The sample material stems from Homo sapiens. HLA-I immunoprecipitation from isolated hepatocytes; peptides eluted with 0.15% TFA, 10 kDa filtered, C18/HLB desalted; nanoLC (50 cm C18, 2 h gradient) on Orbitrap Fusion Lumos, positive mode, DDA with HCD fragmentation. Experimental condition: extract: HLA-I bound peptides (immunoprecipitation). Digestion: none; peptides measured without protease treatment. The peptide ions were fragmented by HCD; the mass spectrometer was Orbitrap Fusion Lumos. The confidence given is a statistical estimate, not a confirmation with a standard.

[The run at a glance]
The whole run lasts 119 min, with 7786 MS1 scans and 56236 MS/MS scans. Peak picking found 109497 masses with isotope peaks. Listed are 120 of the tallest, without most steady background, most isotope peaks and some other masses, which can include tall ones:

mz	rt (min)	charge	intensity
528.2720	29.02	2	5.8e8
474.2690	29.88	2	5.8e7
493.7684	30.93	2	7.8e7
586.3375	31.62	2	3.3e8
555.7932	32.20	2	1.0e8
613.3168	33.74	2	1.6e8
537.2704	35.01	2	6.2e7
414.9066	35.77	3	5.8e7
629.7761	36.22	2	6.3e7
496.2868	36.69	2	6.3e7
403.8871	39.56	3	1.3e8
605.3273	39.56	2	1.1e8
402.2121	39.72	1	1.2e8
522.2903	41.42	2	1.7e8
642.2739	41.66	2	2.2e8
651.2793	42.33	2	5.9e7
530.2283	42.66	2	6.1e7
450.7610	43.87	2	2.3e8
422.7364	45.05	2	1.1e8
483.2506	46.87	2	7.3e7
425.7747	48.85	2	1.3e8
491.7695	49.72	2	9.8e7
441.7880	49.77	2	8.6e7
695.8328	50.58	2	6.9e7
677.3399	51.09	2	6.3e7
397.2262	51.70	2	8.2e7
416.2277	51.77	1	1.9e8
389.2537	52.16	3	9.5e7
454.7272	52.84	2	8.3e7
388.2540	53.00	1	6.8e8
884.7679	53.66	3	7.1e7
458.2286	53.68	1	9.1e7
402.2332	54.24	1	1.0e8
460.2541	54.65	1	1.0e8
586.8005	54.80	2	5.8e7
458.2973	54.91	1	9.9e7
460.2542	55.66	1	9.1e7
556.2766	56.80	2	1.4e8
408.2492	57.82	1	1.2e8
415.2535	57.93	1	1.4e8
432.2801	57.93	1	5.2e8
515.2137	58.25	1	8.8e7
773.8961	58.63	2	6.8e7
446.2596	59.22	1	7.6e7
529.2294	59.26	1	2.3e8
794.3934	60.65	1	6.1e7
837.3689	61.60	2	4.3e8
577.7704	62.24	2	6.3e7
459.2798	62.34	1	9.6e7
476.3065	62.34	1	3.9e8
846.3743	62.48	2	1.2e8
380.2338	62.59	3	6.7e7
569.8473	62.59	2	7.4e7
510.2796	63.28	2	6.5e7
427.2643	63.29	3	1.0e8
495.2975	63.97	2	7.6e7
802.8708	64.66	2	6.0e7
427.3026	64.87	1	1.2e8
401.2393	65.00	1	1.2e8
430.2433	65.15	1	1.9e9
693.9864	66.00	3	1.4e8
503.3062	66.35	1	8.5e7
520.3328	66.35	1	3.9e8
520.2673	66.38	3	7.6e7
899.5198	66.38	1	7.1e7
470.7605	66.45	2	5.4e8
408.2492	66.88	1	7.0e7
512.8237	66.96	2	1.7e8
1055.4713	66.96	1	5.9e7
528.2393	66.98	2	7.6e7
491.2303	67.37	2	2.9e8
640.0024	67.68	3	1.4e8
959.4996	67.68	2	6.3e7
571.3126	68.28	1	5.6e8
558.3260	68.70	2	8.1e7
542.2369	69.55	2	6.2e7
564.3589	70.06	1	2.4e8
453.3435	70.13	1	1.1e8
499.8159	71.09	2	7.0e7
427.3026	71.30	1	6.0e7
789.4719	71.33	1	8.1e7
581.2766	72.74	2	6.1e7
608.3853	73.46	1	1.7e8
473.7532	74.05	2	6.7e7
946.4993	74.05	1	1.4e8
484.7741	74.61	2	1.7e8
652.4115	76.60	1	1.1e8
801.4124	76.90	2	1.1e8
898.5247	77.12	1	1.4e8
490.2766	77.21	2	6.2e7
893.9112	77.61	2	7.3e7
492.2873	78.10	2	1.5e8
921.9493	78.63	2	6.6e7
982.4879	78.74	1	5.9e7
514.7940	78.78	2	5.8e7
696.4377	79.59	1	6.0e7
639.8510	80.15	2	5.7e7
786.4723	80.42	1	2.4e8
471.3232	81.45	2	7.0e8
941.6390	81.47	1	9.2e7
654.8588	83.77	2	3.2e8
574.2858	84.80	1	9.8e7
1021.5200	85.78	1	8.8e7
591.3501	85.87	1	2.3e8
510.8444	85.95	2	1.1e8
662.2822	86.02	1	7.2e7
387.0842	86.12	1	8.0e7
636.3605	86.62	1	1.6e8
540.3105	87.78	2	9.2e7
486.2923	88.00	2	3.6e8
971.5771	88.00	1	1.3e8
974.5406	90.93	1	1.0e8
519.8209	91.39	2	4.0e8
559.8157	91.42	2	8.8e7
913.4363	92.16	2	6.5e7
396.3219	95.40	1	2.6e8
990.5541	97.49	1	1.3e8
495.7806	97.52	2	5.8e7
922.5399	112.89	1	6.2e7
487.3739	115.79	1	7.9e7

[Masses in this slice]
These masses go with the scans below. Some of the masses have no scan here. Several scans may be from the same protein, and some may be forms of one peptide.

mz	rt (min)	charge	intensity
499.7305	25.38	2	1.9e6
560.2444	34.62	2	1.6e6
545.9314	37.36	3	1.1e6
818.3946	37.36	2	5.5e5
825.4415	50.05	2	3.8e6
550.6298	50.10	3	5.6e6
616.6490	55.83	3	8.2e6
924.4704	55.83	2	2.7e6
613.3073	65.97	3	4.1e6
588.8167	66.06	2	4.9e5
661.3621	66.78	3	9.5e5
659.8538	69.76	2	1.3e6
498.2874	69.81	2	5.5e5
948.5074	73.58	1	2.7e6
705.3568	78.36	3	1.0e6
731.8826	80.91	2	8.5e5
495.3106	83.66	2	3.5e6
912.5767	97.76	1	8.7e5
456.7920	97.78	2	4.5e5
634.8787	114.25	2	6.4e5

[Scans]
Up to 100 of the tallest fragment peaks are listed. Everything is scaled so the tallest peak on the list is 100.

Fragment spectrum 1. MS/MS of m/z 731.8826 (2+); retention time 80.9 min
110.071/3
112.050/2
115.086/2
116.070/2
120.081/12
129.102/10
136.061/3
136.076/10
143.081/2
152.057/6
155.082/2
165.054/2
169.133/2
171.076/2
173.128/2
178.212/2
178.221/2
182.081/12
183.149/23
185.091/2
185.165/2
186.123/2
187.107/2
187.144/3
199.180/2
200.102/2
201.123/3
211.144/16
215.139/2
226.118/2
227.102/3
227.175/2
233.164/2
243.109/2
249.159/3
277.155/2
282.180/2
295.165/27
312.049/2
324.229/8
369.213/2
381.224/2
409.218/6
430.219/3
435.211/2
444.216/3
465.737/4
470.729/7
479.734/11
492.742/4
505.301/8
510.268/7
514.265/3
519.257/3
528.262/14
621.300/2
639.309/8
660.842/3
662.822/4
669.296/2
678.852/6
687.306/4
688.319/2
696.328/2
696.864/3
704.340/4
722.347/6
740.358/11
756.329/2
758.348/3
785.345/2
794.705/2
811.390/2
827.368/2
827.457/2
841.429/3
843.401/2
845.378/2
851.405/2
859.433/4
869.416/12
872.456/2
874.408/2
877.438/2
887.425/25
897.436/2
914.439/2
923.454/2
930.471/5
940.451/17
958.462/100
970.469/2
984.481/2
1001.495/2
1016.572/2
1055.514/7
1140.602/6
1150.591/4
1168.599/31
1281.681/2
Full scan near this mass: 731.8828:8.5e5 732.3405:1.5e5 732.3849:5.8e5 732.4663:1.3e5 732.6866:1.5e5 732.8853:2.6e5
Putative IDs:
1) SIAHTETFAPILY - 99%
Peak annotations: 958.46: b9, 1168.60: b11, 295.17: y2, 887.43: b8, 183.15: int. PI-CO, 940.45: b9-H2O, 211.14: int. PI, 528.26: b10++, 120.08: immonium F, 869.42: b8-H2O, 182.08: y1, 479.73: b9++, 740.36: b7, 136.08: immonium Y, 639.31: b6, 505.30: y4, 324.23: int. PIL, 1055.51: b10, 510.27: b5, 470.73: b9-H2O++, 722.35: b7-H2O, 409.22: b4, 1140.60: a11, 930.47: a9, 1150.59: b11-H2O, 859.43: a8, 519.26: b10-H2O++, 444.22: b8++, 201.12: b2, 110.07: immonium H, 381.22: a4, 173.13: a2, 1281.68: b12, 282.18: int. API, 621.30: b6-H2O, 227.18: int. IL, 277.16: y2-H2O, 435.21: b8-H2O++, 199.18: int. IL-CO

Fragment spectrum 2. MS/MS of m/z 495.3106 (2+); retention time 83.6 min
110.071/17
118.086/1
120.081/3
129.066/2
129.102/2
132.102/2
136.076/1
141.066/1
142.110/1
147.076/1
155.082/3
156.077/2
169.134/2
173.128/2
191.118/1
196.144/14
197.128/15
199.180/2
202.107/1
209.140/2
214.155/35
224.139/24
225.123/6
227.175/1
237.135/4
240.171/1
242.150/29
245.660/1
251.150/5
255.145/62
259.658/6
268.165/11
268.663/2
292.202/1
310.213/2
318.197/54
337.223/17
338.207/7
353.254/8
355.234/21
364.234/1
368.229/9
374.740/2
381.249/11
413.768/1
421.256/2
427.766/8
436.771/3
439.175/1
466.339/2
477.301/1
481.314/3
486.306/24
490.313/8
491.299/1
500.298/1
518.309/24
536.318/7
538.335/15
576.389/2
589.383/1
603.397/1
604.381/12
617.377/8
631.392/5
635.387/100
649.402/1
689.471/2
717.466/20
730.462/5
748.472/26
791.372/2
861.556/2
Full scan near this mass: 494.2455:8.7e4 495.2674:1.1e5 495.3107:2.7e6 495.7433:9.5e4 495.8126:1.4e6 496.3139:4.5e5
Putative IDs:
1) QLLPGLIHV - 99%
Peak annotations: 635.39: y6, 255.15: y2, 318.20: y6++, 214.16: a2, 242.15: b2, 748.47: y7, 518.31: int. PGLIH, 486.31: precursor-H2O++, 224.14: b2-H2O, 355.23: b3, 717.47: b7-H2O, 337.22: b3-H2O, 110.07: immonium H, 538.34: y5, 604.38: b6-H2O, 381.25: int. LLPG, 268.17: int. LPG, 368.23: y3, 427.77: b8-H2O++, 338.21: b3-NH3, 225.12: b2-NH3, 251.15: int. IH, 237.14: y2-H2O, 481.31: y4, 155.08: int. PG, 436.77: b8++, 861.56: y8, 421.26: int. GLIH, 374.74: y7++, 199.18: int. LL-CO, 491.30: b5-H2O, 118.09: y1, 364.23: int. LIH, 227.18: int. LL

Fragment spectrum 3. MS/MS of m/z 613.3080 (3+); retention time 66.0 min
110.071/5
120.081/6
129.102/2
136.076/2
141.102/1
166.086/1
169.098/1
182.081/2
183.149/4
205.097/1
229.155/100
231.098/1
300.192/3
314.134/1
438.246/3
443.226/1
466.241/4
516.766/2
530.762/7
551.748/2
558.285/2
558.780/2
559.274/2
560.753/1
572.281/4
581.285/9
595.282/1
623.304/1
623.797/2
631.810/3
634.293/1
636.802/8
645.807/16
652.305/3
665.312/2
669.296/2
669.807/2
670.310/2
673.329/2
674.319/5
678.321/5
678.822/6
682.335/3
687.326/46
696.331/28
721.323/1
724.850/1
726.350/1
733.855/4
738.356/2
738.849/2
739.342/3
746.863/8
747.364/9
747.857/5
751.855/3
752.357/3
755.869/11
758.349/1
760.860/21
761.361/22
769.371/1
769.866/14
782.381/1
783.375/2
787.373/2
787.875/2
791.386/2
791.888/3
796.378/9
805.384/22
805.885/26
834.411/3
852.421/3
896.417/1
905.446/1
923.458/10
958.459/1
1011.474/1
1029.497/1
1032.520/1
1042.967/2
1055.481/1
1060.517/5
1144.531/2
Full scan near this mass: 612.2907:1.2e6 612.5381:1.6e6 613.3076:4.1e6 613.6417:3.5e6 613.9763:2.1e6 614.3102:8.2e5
Putative IDs:
1) TGLGHDASIAHTETFAPI - 99%
Peak annotations: 229.16: y2, 687.33: b14-H2O++, 696.33: b14++, 805.89: b16++ M+1, 805.38: b16++, 761.36: b15-H2O++ M+1, 760.86: b15-H2O++, 645.81: b13++, 769.87: b15++, 923.46: b10, 581.29: b12++, 796.38: b16-H2O++, 636.80: b13-H2O++, 530.76: b11++, 120.08: immonium F, 110.07: immonium H, 1060.52: b11, 466.24: b5, 572.28: b12-H2O++, 739.34: b8, 652.31: b7, 852.42: b9, 300.19: y3, 834.41: b9-H2O, 438.25: a5, 634.29: b7-H2O, 905.45: b10-H2O, 1032.52: a11, 169.10: int. AP, 721.32: b8-H2O, 141.10: int. AP-CO, 231.10: int. TE

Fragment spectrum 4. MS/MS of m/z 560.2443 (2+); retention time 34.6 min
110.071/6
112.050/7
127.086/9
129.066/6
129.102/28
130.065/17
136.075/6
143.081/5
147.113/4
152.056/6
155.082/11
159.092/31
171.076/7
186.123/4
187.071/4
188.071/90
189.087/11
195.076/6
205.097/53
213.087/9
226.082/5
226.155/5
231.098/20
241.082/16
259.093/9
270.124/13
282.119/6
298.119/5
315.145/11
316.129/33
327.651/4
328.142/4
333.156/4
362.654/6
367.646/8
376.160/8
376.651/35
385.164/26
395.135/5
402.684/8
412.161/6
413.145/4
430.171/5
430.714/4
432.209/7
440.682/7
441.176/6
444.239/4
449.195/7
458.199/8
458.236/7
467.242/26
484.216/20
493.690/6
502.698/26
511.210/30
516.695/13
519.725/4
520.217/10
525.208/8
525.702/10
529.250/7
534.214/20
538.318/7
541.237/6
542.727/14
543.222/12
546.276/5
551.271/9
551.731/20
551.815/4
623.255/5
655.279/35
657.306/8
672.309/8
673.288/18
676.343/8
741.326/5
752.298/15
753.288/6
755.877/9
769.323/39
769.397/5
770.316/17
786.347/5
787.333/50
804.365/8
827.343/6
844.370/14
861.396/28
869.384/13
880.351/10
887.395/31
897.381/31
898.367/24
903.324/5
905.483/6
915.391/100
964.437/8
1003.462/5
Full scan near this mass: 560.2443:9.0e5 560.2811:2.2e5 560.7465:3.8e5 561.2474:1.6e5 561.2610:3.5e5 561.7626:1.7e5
Putative IDs:
1) EESRGNNQW - 99%
Peak annotations: 915.39: b8, 205.10: y1, 787.33: b7, 769.32: b7-H2O, 655.28: b6-H2O, 316.13: y2-NH3, 887.40: a8, 897.38: b8-H2O, 159.09: immonium W, 861.40: y7, 385.16: b7-H2O++, 898.37: b8-NH3, 231.10: a2, 484.22: b4-H2O, 551.73: precursor-NH3++, 673.29: b6, 241.08: b2-H2O, 844.37: y7-NH3, 315.15: y2-H2O, 259.09: b2, 458.20: b8++, 449.20: b8-H2O++, 541.24: b5-H2O, 430.17: y3-NH3, 333.16: y2, 328.14: b6-H2O++

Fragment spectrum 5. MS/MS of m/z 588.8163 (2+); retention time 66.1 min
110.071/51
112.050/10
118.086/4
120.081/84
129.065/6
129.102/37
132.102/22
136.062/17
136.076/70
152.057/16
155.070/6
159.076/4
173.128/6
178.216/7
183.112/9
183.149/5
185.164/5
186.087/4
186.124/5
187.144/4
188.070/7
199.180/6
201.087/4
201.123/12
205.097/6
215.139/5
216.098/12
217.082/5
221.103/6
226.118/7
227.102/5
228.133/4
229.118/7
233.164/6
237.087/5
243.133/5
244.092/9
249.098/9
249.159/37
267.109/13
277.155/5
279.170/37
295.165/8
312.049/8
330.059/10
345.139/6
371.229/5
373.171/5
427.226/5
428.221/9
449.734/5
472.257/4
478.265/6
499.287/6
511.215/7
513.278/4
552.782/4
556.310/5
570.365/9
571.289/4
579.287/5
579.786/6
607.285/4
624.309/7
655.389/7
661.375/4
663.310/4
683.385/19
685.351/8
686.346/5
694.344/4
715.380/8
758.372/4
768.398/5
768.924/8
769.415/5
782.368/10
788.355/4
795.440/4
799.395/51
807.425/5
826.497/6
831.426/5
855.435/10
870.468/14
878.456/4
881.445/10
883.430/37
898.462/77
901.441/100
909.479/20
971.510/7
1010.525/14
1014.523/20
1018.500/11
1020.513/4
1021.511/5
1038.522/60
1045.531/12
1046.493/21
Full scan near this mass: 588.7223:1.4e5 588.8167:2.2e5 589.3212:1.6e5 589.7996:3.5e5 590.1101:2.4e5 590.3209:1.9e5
Putative IDs:
1) KLEQGENVFL - 99%
Peak annotations: 120.08: immonium F, 898.46: b8, 799.40: b7, 279.17: y2, 132.10: y1, 870.47: a8, 1045.53: b9, 782.37: b7-NH3, 685.35: b6, 499.29: b4, 371.23: b3, 556.31: b5, 449.73: b8++

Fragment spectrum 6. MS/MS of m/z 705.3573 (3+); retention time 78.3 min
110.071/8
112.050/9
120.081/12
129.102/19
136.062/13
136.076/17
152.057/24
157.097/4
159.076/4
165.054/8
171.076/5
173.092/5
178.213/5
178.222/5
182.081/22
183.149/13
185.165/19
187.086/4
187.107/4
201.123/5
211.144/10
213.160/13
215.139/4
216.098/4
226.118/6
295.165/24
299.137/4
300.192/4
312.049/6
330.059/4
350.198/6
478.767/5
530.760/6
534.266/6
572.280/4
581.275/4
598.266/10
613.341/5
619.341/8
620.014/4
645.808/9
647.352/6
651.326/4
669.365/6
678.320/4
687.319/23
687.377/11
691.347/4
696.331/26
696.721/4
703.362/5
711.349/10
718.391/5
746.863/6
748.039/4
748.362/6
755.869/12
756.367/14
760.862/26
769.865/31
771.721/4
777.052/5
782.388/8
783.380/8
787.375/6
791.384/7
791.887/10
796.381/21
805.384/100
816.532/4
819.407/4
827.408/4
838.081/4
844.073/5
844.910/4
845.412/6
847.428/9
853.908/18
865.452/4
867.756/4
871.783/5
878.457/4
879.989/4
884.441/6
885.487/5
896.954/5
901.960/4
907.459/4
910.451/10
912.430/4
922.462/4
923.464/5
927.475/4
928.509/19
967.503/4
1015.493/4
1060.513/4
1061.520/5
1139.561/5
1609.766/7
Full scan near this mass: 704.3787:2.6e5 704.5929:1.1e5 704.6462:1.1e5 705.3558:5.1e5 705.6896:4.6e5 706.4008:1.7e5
Compared with scan 3, the neutral mass is about 276.15 Da heavier. Shared peaks include scan 3's b10, b11, b11++, b13++, b14++, b15++ and b16++.
Putative IDs:
1) TGLGHDASIAHTETFAPILY - 99%
Peak annotations: 805.38: b16++, 769.87: b15++, 760.86: b15-H2O++, 696.33: b14++, 295.17: y2, 687.32: b14-H2O++, 182.08: y1, 796.38: b16-H2O++, 853.91: b17++, 136.08: immonium Y, 183.15: int. PI-CO, 120.08: immonium F, 910.45: b18++, 211.14: int. PI, 645.81: b13++, 110.07: immonium H, 1609.77: b16, 845.41: b17-H2O++ M+1, 884.44: y16-H2O++, 530.76: b11++, 201.12: int. SI, 923.46: b10, 1061.52: b11 M+1, 844.91: b17-H2O++, 1060.51: b11, 572.28: b12-H2O++, 159.08: b2

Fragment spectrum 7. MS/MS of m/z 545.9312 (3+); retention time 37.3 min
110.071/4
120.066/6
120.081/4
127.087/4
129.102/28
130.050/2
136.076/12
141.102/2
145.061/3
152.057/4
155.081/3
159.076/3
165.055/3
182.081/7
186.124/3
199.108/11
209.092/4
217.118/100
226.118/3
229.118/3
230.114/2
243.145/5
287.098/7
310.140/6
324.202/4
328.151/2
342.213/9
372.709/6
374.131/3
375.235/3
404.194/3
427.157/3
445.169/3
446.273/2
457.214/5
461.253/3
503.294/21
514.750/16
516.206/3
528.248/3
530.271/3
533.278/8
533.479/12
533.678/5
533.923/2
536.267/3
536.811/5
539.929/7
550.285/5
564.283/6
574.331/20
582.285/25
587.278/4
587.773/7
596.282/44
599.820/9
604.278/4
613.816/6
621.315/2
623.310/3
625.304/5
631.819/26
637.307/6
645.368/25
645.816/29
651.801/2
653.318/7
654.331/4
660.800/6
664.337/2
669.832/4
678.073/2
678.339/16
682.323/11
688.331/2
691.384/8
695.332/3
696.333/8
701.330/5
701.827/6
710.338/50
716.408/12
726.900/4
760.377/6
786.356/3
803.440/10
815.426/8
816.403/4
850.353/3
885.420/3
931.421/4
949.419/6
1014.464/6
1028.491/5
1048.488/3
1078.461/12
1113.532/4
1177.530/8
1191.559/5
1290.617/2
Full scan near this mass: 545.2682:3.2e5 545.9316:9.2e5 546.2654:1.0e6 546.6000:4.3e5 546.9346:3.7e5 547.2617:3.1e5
Putative IDs:
1) GGKVM(ox)DRPGNYVEPT - 99%
Peak annotations: 217.12: y2, 710.34: b13++, 596.28: b11++, 645.82: b12++, 514.75: b10++, 136.08: immonium Y, 199.11: y2-H2O, 342.21: b4, 539.93: precursor-H2O+++, 587.77: b11-NH3++, 637.31: b12-NH3++, 701.83: b13-NH3++, 120.07: y1, 760.38: b7, 243.15: b3, 1028.49: b10, 701.33: b13-H2O++, 1191.56: b11, 604.28: b6, 324.20: b4-H2O, 587.28: b11-H2O++, 127.09: int. PG-CO, 155.08: int. PG, 186.12: int. GK, 226.12: b3-NH3, 229.12: int. VE, 1290.62: b12, 328.15: y3-H2O

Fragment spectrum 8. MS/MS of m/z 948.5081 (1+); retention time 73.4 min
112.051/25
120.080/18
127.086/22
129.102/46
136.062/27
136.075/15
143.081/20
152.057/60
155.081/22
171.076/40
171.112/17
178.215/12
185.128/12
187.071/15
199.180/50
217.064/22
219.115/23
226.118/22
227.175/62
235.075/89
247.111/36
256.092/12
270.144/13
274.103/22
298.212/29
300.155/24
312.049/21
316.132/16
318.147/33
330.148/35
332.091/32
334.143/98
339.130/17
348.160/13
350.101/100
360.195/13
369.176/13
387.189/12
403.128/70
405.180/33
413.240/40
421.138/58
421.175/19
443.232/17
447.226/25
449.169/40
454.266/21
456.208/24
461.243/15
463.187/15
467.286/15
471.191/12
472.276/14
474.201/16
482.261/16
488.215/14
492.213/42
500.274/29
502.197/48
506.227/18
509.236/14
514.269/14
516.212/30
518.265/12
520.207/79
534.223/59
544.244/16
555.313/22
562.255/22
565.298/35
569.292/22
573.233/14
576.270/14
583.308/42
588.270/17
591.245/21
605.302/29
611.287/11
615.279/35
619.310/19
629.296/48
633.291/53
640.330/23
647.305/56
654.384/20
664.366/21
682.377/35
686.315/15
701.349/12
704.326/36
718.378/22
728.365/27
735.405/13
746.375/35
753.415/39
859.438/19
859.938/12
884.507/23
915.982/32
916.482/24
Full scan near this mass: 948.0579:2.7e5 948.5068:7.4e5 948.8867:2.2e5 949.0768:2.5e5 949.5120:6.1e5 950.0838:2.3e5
Putative IDs:
1) LLADSM(ox)VAL - 99%
Peak annotations: 227.18: b2, 647.31: b6, 633.29: y6-H2O, 199.18: a2, 629.30: b6-H2O, 583.31: b6-CH4SO, 413.24: b4, 753.42: b8-CH4SO, 704.33: y7-H2O, 682.38: b7-CH4SO, 746.38: b7, 298.21: b3, 500.27: b5, 728.37: b7-H2O, 884.51: precursor-CH4SO, 718.38: a7, 619.31: a6, 482.26: b5-H2O, 472.28: a5, 185.13: y2-H2O, 518.27: y5-H2O

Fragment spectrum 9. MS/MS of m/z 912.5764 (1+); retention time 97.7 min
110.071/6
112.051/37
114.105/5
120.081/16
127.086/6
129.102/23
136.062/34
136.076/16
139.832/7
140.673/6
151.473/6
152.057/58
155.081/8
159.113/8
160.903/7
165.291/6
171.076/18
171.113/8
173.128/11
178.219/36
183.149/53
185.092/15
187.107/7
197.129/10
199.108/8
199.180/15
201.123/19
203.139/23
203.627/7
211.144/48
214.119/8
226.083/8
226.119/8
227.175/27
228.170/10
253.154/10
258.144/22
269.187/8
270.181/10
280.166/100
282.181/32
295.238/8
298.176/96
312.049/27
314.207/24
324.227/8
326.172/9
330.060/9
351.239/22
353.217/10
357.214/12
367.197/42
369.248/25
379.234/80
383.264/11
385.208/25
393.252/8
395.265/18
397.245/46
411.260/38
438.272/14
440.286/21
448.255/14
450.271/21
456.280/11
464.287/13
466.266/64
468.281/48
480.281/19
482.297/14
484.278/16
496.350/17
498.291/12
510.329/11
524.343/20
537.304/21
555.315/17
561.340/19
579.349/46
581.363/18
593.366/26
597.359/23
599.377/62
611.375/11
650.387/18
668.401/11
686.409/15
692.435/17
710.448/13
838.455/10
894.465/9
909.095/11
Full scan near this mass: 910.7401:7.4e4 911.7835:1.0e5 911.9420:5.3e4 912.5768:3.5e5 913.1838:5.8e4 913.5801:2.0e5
Putative IDs:
1) ILSPLSVAL - 98%
Peak annotations: 599.38: y6, 411.26: b4, 227.18: b2, 593.37: b6-H2O, 314.21: b3, 203.14: y2, 524.34: b5, 581.36: y6-H2O, 496.35: a5, 692.44: b7-H2O, 199.18: a2, 686.41: y7, 710.45: b7, 611.38: b6, 668.40: y7-H2O, 383.26: a4, 393.25: b4-H2O

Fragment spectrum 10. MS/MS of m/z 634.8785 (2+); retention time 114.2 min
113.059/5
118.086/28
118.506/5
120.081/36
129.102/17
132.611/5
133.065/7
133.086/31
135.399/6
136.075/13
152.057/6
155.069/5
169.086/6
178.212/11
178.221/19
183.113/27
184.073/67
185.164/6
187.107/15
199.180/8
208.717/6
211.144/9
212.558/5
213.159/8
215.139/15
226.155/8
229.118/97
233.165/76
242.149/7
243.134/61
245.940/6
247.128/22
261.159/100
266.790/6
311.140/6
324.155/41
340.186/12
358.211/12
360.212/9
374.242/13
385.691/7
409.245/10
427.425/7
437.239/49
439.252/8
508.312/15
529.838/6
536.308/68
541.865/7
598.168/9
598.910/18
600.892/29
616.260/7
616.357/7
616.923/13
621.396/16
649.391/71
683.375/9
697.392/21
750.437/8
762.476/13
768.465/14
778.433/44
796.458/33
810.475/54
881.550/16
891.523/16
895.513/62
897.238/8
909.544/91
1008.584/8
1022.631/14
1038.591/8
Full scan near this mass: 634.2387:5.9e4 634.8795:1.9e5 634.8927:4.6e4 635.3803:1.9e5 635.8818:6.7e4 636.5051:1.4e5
Putative IDs:
1) FLLPPELVLEV - 99%
Peak annotations: 261.16: b2, 229.12: y2-H2O, 909.54: b8, 233.17: a2, 649.39: int. PPELVL, 536.31: int. PPELV, 895.51: y8, 243.13: int. EL, 810.48: b7, 437.24: int. LPPE, 324.16: int. PPE, 120.08: immonium F, 118.09: y1, 247.13: y2, 697.39: b6, 881.55: a8, 215.14: int. EL-CO, 1022.63: b9, 374.24: b3, 340.19: int. PEL, 360.21: y3, 211.14: int. LP, 439.25: int. PELV, 213.16: int. LV, 185.16: int. LV-CO

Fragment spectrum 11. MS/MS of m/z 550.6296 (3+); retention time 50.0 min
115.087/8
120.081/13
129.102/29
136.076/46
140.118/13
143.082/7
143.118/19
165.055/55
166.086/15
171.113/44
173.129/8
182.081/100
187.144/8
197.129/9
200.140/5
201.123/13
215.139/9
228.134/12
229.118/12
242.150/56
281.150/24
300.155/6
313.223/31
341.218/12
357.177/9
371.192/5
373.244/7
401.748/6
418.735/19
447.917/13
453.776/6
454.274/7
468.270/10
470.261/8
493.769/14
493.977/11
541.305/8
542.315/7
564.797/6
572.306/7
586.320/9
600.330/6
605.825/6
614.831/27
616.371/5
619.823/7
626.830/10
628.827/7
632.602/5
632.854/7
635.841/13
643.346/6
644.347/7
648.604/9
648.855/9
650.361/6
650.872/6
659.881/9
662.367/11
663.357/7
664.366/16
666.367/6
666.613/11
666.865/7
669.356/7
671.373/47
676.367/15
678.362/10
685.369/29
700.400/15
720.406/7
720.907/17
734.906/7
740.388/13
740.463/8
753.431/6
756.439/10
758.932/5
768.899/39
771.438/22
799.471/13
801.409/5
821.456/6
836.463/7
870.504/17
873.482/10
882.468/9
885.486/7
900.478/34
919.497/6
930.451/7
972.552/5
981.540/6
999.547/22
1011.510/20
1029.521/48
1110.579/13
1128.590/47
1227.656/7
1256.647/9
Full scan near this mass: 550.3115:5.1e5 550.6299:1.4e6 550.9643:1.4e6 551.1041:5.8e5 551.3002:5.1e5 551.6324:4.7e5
Putative IDs:
1) LGAVEEAKKEGGTVVY - 99%
Peak annotations: 182.08: y1, 242.15: b3, 136.08: immonium Y, 171.11: b2, 768.90: y15++, 313.22: a4, 685.37: b14++, 281.15: y2, 143.12: a2, 676.37: b14-H2O++, 740.39: y14++, 635.84: b13++, 341.22: b4, 228.13: int. GAV, 626.83: b13-H2O++, 357.18: int. GAVE, 470.26: b5, 734.91: b15++, 300.16: int. AVE

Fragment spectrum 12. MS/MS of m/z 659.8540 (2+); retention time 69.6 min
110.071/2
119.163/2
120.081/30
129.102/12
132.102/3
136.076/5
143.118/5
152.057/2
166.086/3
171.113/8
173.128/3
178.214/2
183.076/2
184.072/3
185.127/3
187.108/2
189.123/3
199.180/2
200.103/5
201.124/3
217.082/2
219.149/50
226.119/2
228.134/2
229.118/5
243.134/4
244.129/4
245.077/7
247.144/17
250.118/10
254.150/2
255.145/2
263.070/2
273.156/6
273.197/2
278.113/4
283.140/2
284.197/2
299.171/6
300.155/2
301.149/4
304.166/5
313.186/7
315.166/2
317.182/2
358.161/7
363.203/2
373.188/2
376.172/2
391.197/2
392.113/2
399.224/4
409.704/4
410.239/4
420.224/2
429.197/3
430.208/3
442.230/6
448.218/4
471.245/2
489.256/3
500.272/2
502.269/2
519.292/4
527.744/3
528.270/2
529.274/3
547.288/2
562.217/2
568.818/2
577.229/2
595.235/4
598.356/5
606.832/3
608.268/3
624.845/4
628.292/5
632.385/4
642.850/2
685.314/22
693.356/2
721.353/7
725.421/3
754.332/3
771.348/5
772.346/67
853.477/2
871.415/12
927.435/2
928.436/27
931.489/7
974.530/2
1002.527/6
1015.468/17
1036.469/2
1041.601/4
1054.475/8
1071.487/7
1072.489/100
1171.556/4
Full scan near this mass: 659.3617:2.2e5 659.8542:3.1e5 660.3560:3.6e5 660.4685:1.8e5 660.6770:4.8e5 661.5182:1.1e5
Putative IDs:
1) NYSKDLPLAQGI - 90%
Peak annotations: 250.12: a2, 171.11: y2-H2O, 721.35: b6, 931.49: b8, 299.17: y3-H2O, 1002.53: b9, 598.36: y6, 136.08: immonium Y, 409.70: b7++, 1041.60: y10, 278.11: b2, 189.12: y2, 608.27: b5, 132.10: y1, 317.18: y3, 300.16: y3-NH3, 693.36: a6, 974.53: a9

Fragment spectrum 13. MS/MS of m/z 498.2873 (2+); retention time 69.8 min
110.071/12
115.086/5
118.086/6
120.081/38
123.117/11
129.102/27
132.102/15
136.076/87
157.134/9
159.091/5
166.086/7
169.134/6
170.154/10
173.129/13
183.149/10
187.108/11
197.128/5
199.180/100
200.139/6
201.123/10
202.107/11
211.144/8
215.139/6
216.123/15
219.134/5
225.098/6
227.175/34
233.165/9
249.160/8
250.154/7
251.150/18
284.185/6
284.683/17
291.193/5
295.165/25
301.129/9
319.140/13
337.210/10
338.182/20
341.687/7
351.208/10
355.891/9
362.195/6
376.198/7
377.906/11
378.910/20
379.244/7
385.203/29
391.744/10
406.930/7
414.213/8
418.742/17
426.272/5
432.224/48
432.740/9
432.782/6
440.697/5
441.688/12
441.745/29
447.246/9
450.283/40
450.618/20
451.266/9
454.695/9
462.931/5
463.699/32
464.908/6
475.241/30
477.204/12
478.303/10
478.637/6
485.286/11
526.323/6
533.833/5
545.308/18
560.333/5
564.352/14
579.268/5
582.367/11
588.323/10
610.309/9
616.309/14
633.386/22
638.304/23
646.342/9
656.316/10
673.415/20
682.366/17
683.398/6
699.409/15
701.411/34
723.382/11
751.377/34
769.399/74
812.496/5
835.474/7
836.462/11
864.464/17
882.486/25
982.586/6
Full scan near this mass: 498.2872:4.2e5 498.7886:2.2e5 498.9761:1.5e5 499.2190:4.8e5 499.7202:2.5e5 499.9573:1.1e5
Putative IDs:
1) LLSHLHYL - 99%
Peak annotations: 199.18: a2, 136.08: immonium Y, 769.40: y6, 432.22: y3, 701.41: b6, 227.18: b2, 475.24: int. SHLH, 385.20: y6++, 441.75: y7++, 882.49: y7, 295.17: y2, 338.18: int. LSH, 673.42: a6, 251.15: int. HL, 545.31: y4, 864.46: b7, 682.37: y5, 132.10: y1, 564.35: b5, 173.13: int. LS-CO, 110.07: immonium H, 351.21: b6++, 201.12: int. LS, 301.13: int. HY, 451.27: b4, 432.74: b7++, 414.21: y3-H2O, 341.69: y5++, 376.20: y6-H2O++, 683.40: b6-H2O, 225.10: int. SH

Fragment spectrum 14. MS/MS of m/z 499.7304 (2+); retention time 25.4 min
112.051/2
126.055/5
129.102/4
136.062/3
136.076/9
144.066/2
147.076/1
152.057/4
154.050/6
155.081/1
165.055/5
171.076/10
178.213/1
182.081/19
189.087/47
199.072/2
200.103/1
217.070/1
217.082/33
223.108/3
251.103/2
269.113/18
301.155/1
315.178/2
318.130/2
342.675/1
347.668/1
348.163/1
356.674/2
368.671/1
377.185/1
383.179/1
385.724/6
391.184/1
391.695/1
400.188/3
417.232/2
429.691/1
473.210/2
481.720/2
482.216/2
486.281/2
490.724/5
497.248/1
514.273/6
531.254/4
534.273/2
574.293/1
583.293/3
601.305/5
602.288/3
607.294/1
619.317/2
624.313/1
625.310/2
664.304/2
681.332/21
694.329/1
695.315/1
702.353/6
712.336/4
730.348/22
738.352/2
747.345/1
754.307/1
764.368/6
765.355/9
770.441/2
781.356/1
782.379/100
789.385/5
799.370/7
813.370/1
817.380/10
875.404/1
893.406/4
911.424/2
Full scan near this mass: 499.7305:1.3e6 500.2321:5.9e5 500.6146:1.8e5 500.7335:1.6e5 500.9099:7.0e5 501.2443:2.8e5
Putative IDs:
1) SETGRAQSY - 99%
Peak annotations: 782.38: y7, 189.09: a2, 217.08: b2, 730.35: b7, 681.33: y6, 182.08: y1, 269.11: y2, 817.38: b8, 765.36: y7-NH3, 136.08: immonium Y, 799.37: b8-H2O, 702.35: a7, 764.37: y7-H2O, 789.39: a8, 490.72: precursor-H2O++, 712.34: b7-H2O, 531.25: b5, 893.41: y8-H2O, 400.19: b8-H2O++, 602.29: b6, 664.30: y6-NH3, 356.67: b7-H2O++, 251.10: y2-H2O, 911.42: y8, 318.13: b3, 199.07: b2-H2O, 315.18: int. TGR, 624.31: y5, 200.10: int. AQ, 574.29: a6, 383.18: y7-NH3++, 391.70: y7++

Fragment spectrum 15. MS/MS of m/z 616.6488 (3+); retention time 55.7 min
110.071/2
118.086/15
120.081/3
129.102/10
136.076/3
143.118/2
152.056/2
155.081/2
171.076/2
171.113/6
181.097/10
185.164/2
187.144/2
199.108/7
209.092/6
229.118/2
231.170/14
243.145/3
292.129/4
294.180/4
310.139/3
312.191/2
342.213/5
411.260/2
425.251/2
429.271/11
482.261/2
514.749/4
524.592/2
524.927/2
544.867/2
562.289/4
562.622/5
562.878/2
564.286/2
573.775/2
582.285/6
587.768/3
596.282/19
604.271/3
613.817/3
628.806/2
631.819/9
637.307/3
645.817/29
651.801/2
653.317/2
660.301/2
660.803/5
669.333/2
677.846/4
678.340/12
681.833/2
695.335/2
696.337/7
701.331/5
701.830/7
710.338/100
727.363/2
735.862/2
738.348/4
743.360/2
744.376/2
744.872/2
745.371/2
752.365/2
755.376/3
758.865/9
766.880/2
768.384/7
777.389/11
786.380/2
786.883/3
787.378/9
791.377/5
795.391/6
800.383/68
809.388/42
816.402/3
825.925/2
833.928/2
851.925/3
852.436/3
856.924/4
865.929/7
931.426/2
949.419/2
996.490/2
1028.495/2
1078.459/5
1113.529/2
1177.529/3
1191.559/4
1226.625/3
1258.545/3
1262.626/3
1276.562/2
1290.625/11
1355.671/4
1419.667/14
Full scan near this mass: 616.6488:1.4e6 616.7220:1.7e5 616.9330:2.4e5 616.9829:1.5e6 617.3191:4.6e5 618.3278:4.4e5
Compared with scan 7, this peptide measures about 212.15 Da heavier. Recurring here: scan 7's b6, b10, b10++, b11, b11++, b12, b12++ and b13++. Moved by the same mass: that scan's y2 to 429.27 (y4 here).
Putative IDs:
1) GGKVM(ox)DRPGNYVEPTIV - 99%
Peak annotations: 710.34: b13++, 800.38: b15-H2O++, 809.39: b15++, 645.82: b12++, 596.28: b11++, 118.09: y1, 231.17: y2, 1419.67: b13, 429.27: y4, 1290.63: b12, 181.10: int. PT-H2O, 758.87: b14++, 865.93: b16++, 701.83: b13-NH3++, 199.11: int. PT, 171.11: int. PT-CO, 701.33: b13-H2O++, 342.21: b4, 514.75: b10++, 856.92: b16-H2O++, 1355.67: b13-CH4SO, 1191.56: b11, 294.18: int. PTI-H2O, 1226.63: b12-CH4SO, 136.08: immonium Y, 243.15: b3, 604.27: b6, 1262.63: a12, 587.77: b11-NH3++, 637.31: b12-NH3++, 1028.50: b10, 312.19: int. PTI, 660.30: int. PGNYVE, 229.12: int. VE, 425.25: b5-CH4SO, 411.26: y4-H2O, 155.08: int. PG

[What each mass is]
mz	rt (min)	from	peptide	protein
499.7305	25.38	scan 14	SETGRAQSY	NOS3
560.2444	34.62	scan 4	EESRGNNQW	GADD45B
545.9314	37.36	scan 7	GGKVM(ox)DRPGNYVEPT	ALDH7A1
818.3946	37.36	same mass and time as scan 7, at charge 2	GGKVM(ox)DRPGNYVEPT	ALDH7A1
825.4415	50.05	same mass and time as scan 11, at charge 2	LGAVEEAKKEGGTVVY	ALDH7A1
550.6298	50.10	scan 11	LGAVEEAKKEGGTVVY	ALDH7A1
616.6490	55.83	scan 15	GGKVM(ox)DRPGNYVEPTIV	ALDH7A1
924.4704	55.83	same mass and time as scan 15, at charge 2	GGKVM(ox)DRPGNYVEPTIV	ALDH7A1
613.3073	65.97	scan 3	TGLGHDASIAHTETFAPI	ALDH7A1
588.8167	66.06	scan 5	KLEQGENVFL	C1QB
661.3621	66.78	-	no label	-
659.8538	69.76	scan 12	NYSKDLPLAQGI	ALDH7A1
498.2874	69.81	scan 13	LLSHLHYL	ERG
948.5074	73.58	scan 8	LLADSM(ox)VAL	MS4A7
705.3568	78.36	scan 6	TGLGHDASIAHTETFAPILY	ALDH7A1
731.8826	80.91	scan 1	SIAHTETFAPILY	ALDH7A1
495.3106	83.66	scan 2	QLLPGLIHV	NOS3
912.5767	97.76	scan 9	ILSPLSVAL	SERPINF2
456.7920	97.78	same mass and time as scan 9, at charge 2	ILSPLSVAL	SERPINF2
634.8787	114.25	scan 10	FLLPPELVLEV	NOS3

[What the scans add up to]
- Scans 1, 3, 6, 7, 11, 12 and 15: 7 peptides of Alpha-aminoadipic semialdehyde dehydrogenase (ALDH7A1, P49419). These scans cover residues 382-434 and 525-536 of its 539 residues.
- Scans 2, 10 and 14: 3 peptides of Nitric oxide synthase 3 (NOS3, P29474). These scans cover residues 303-313, 526-534 and 745-753 of its 1203 residues.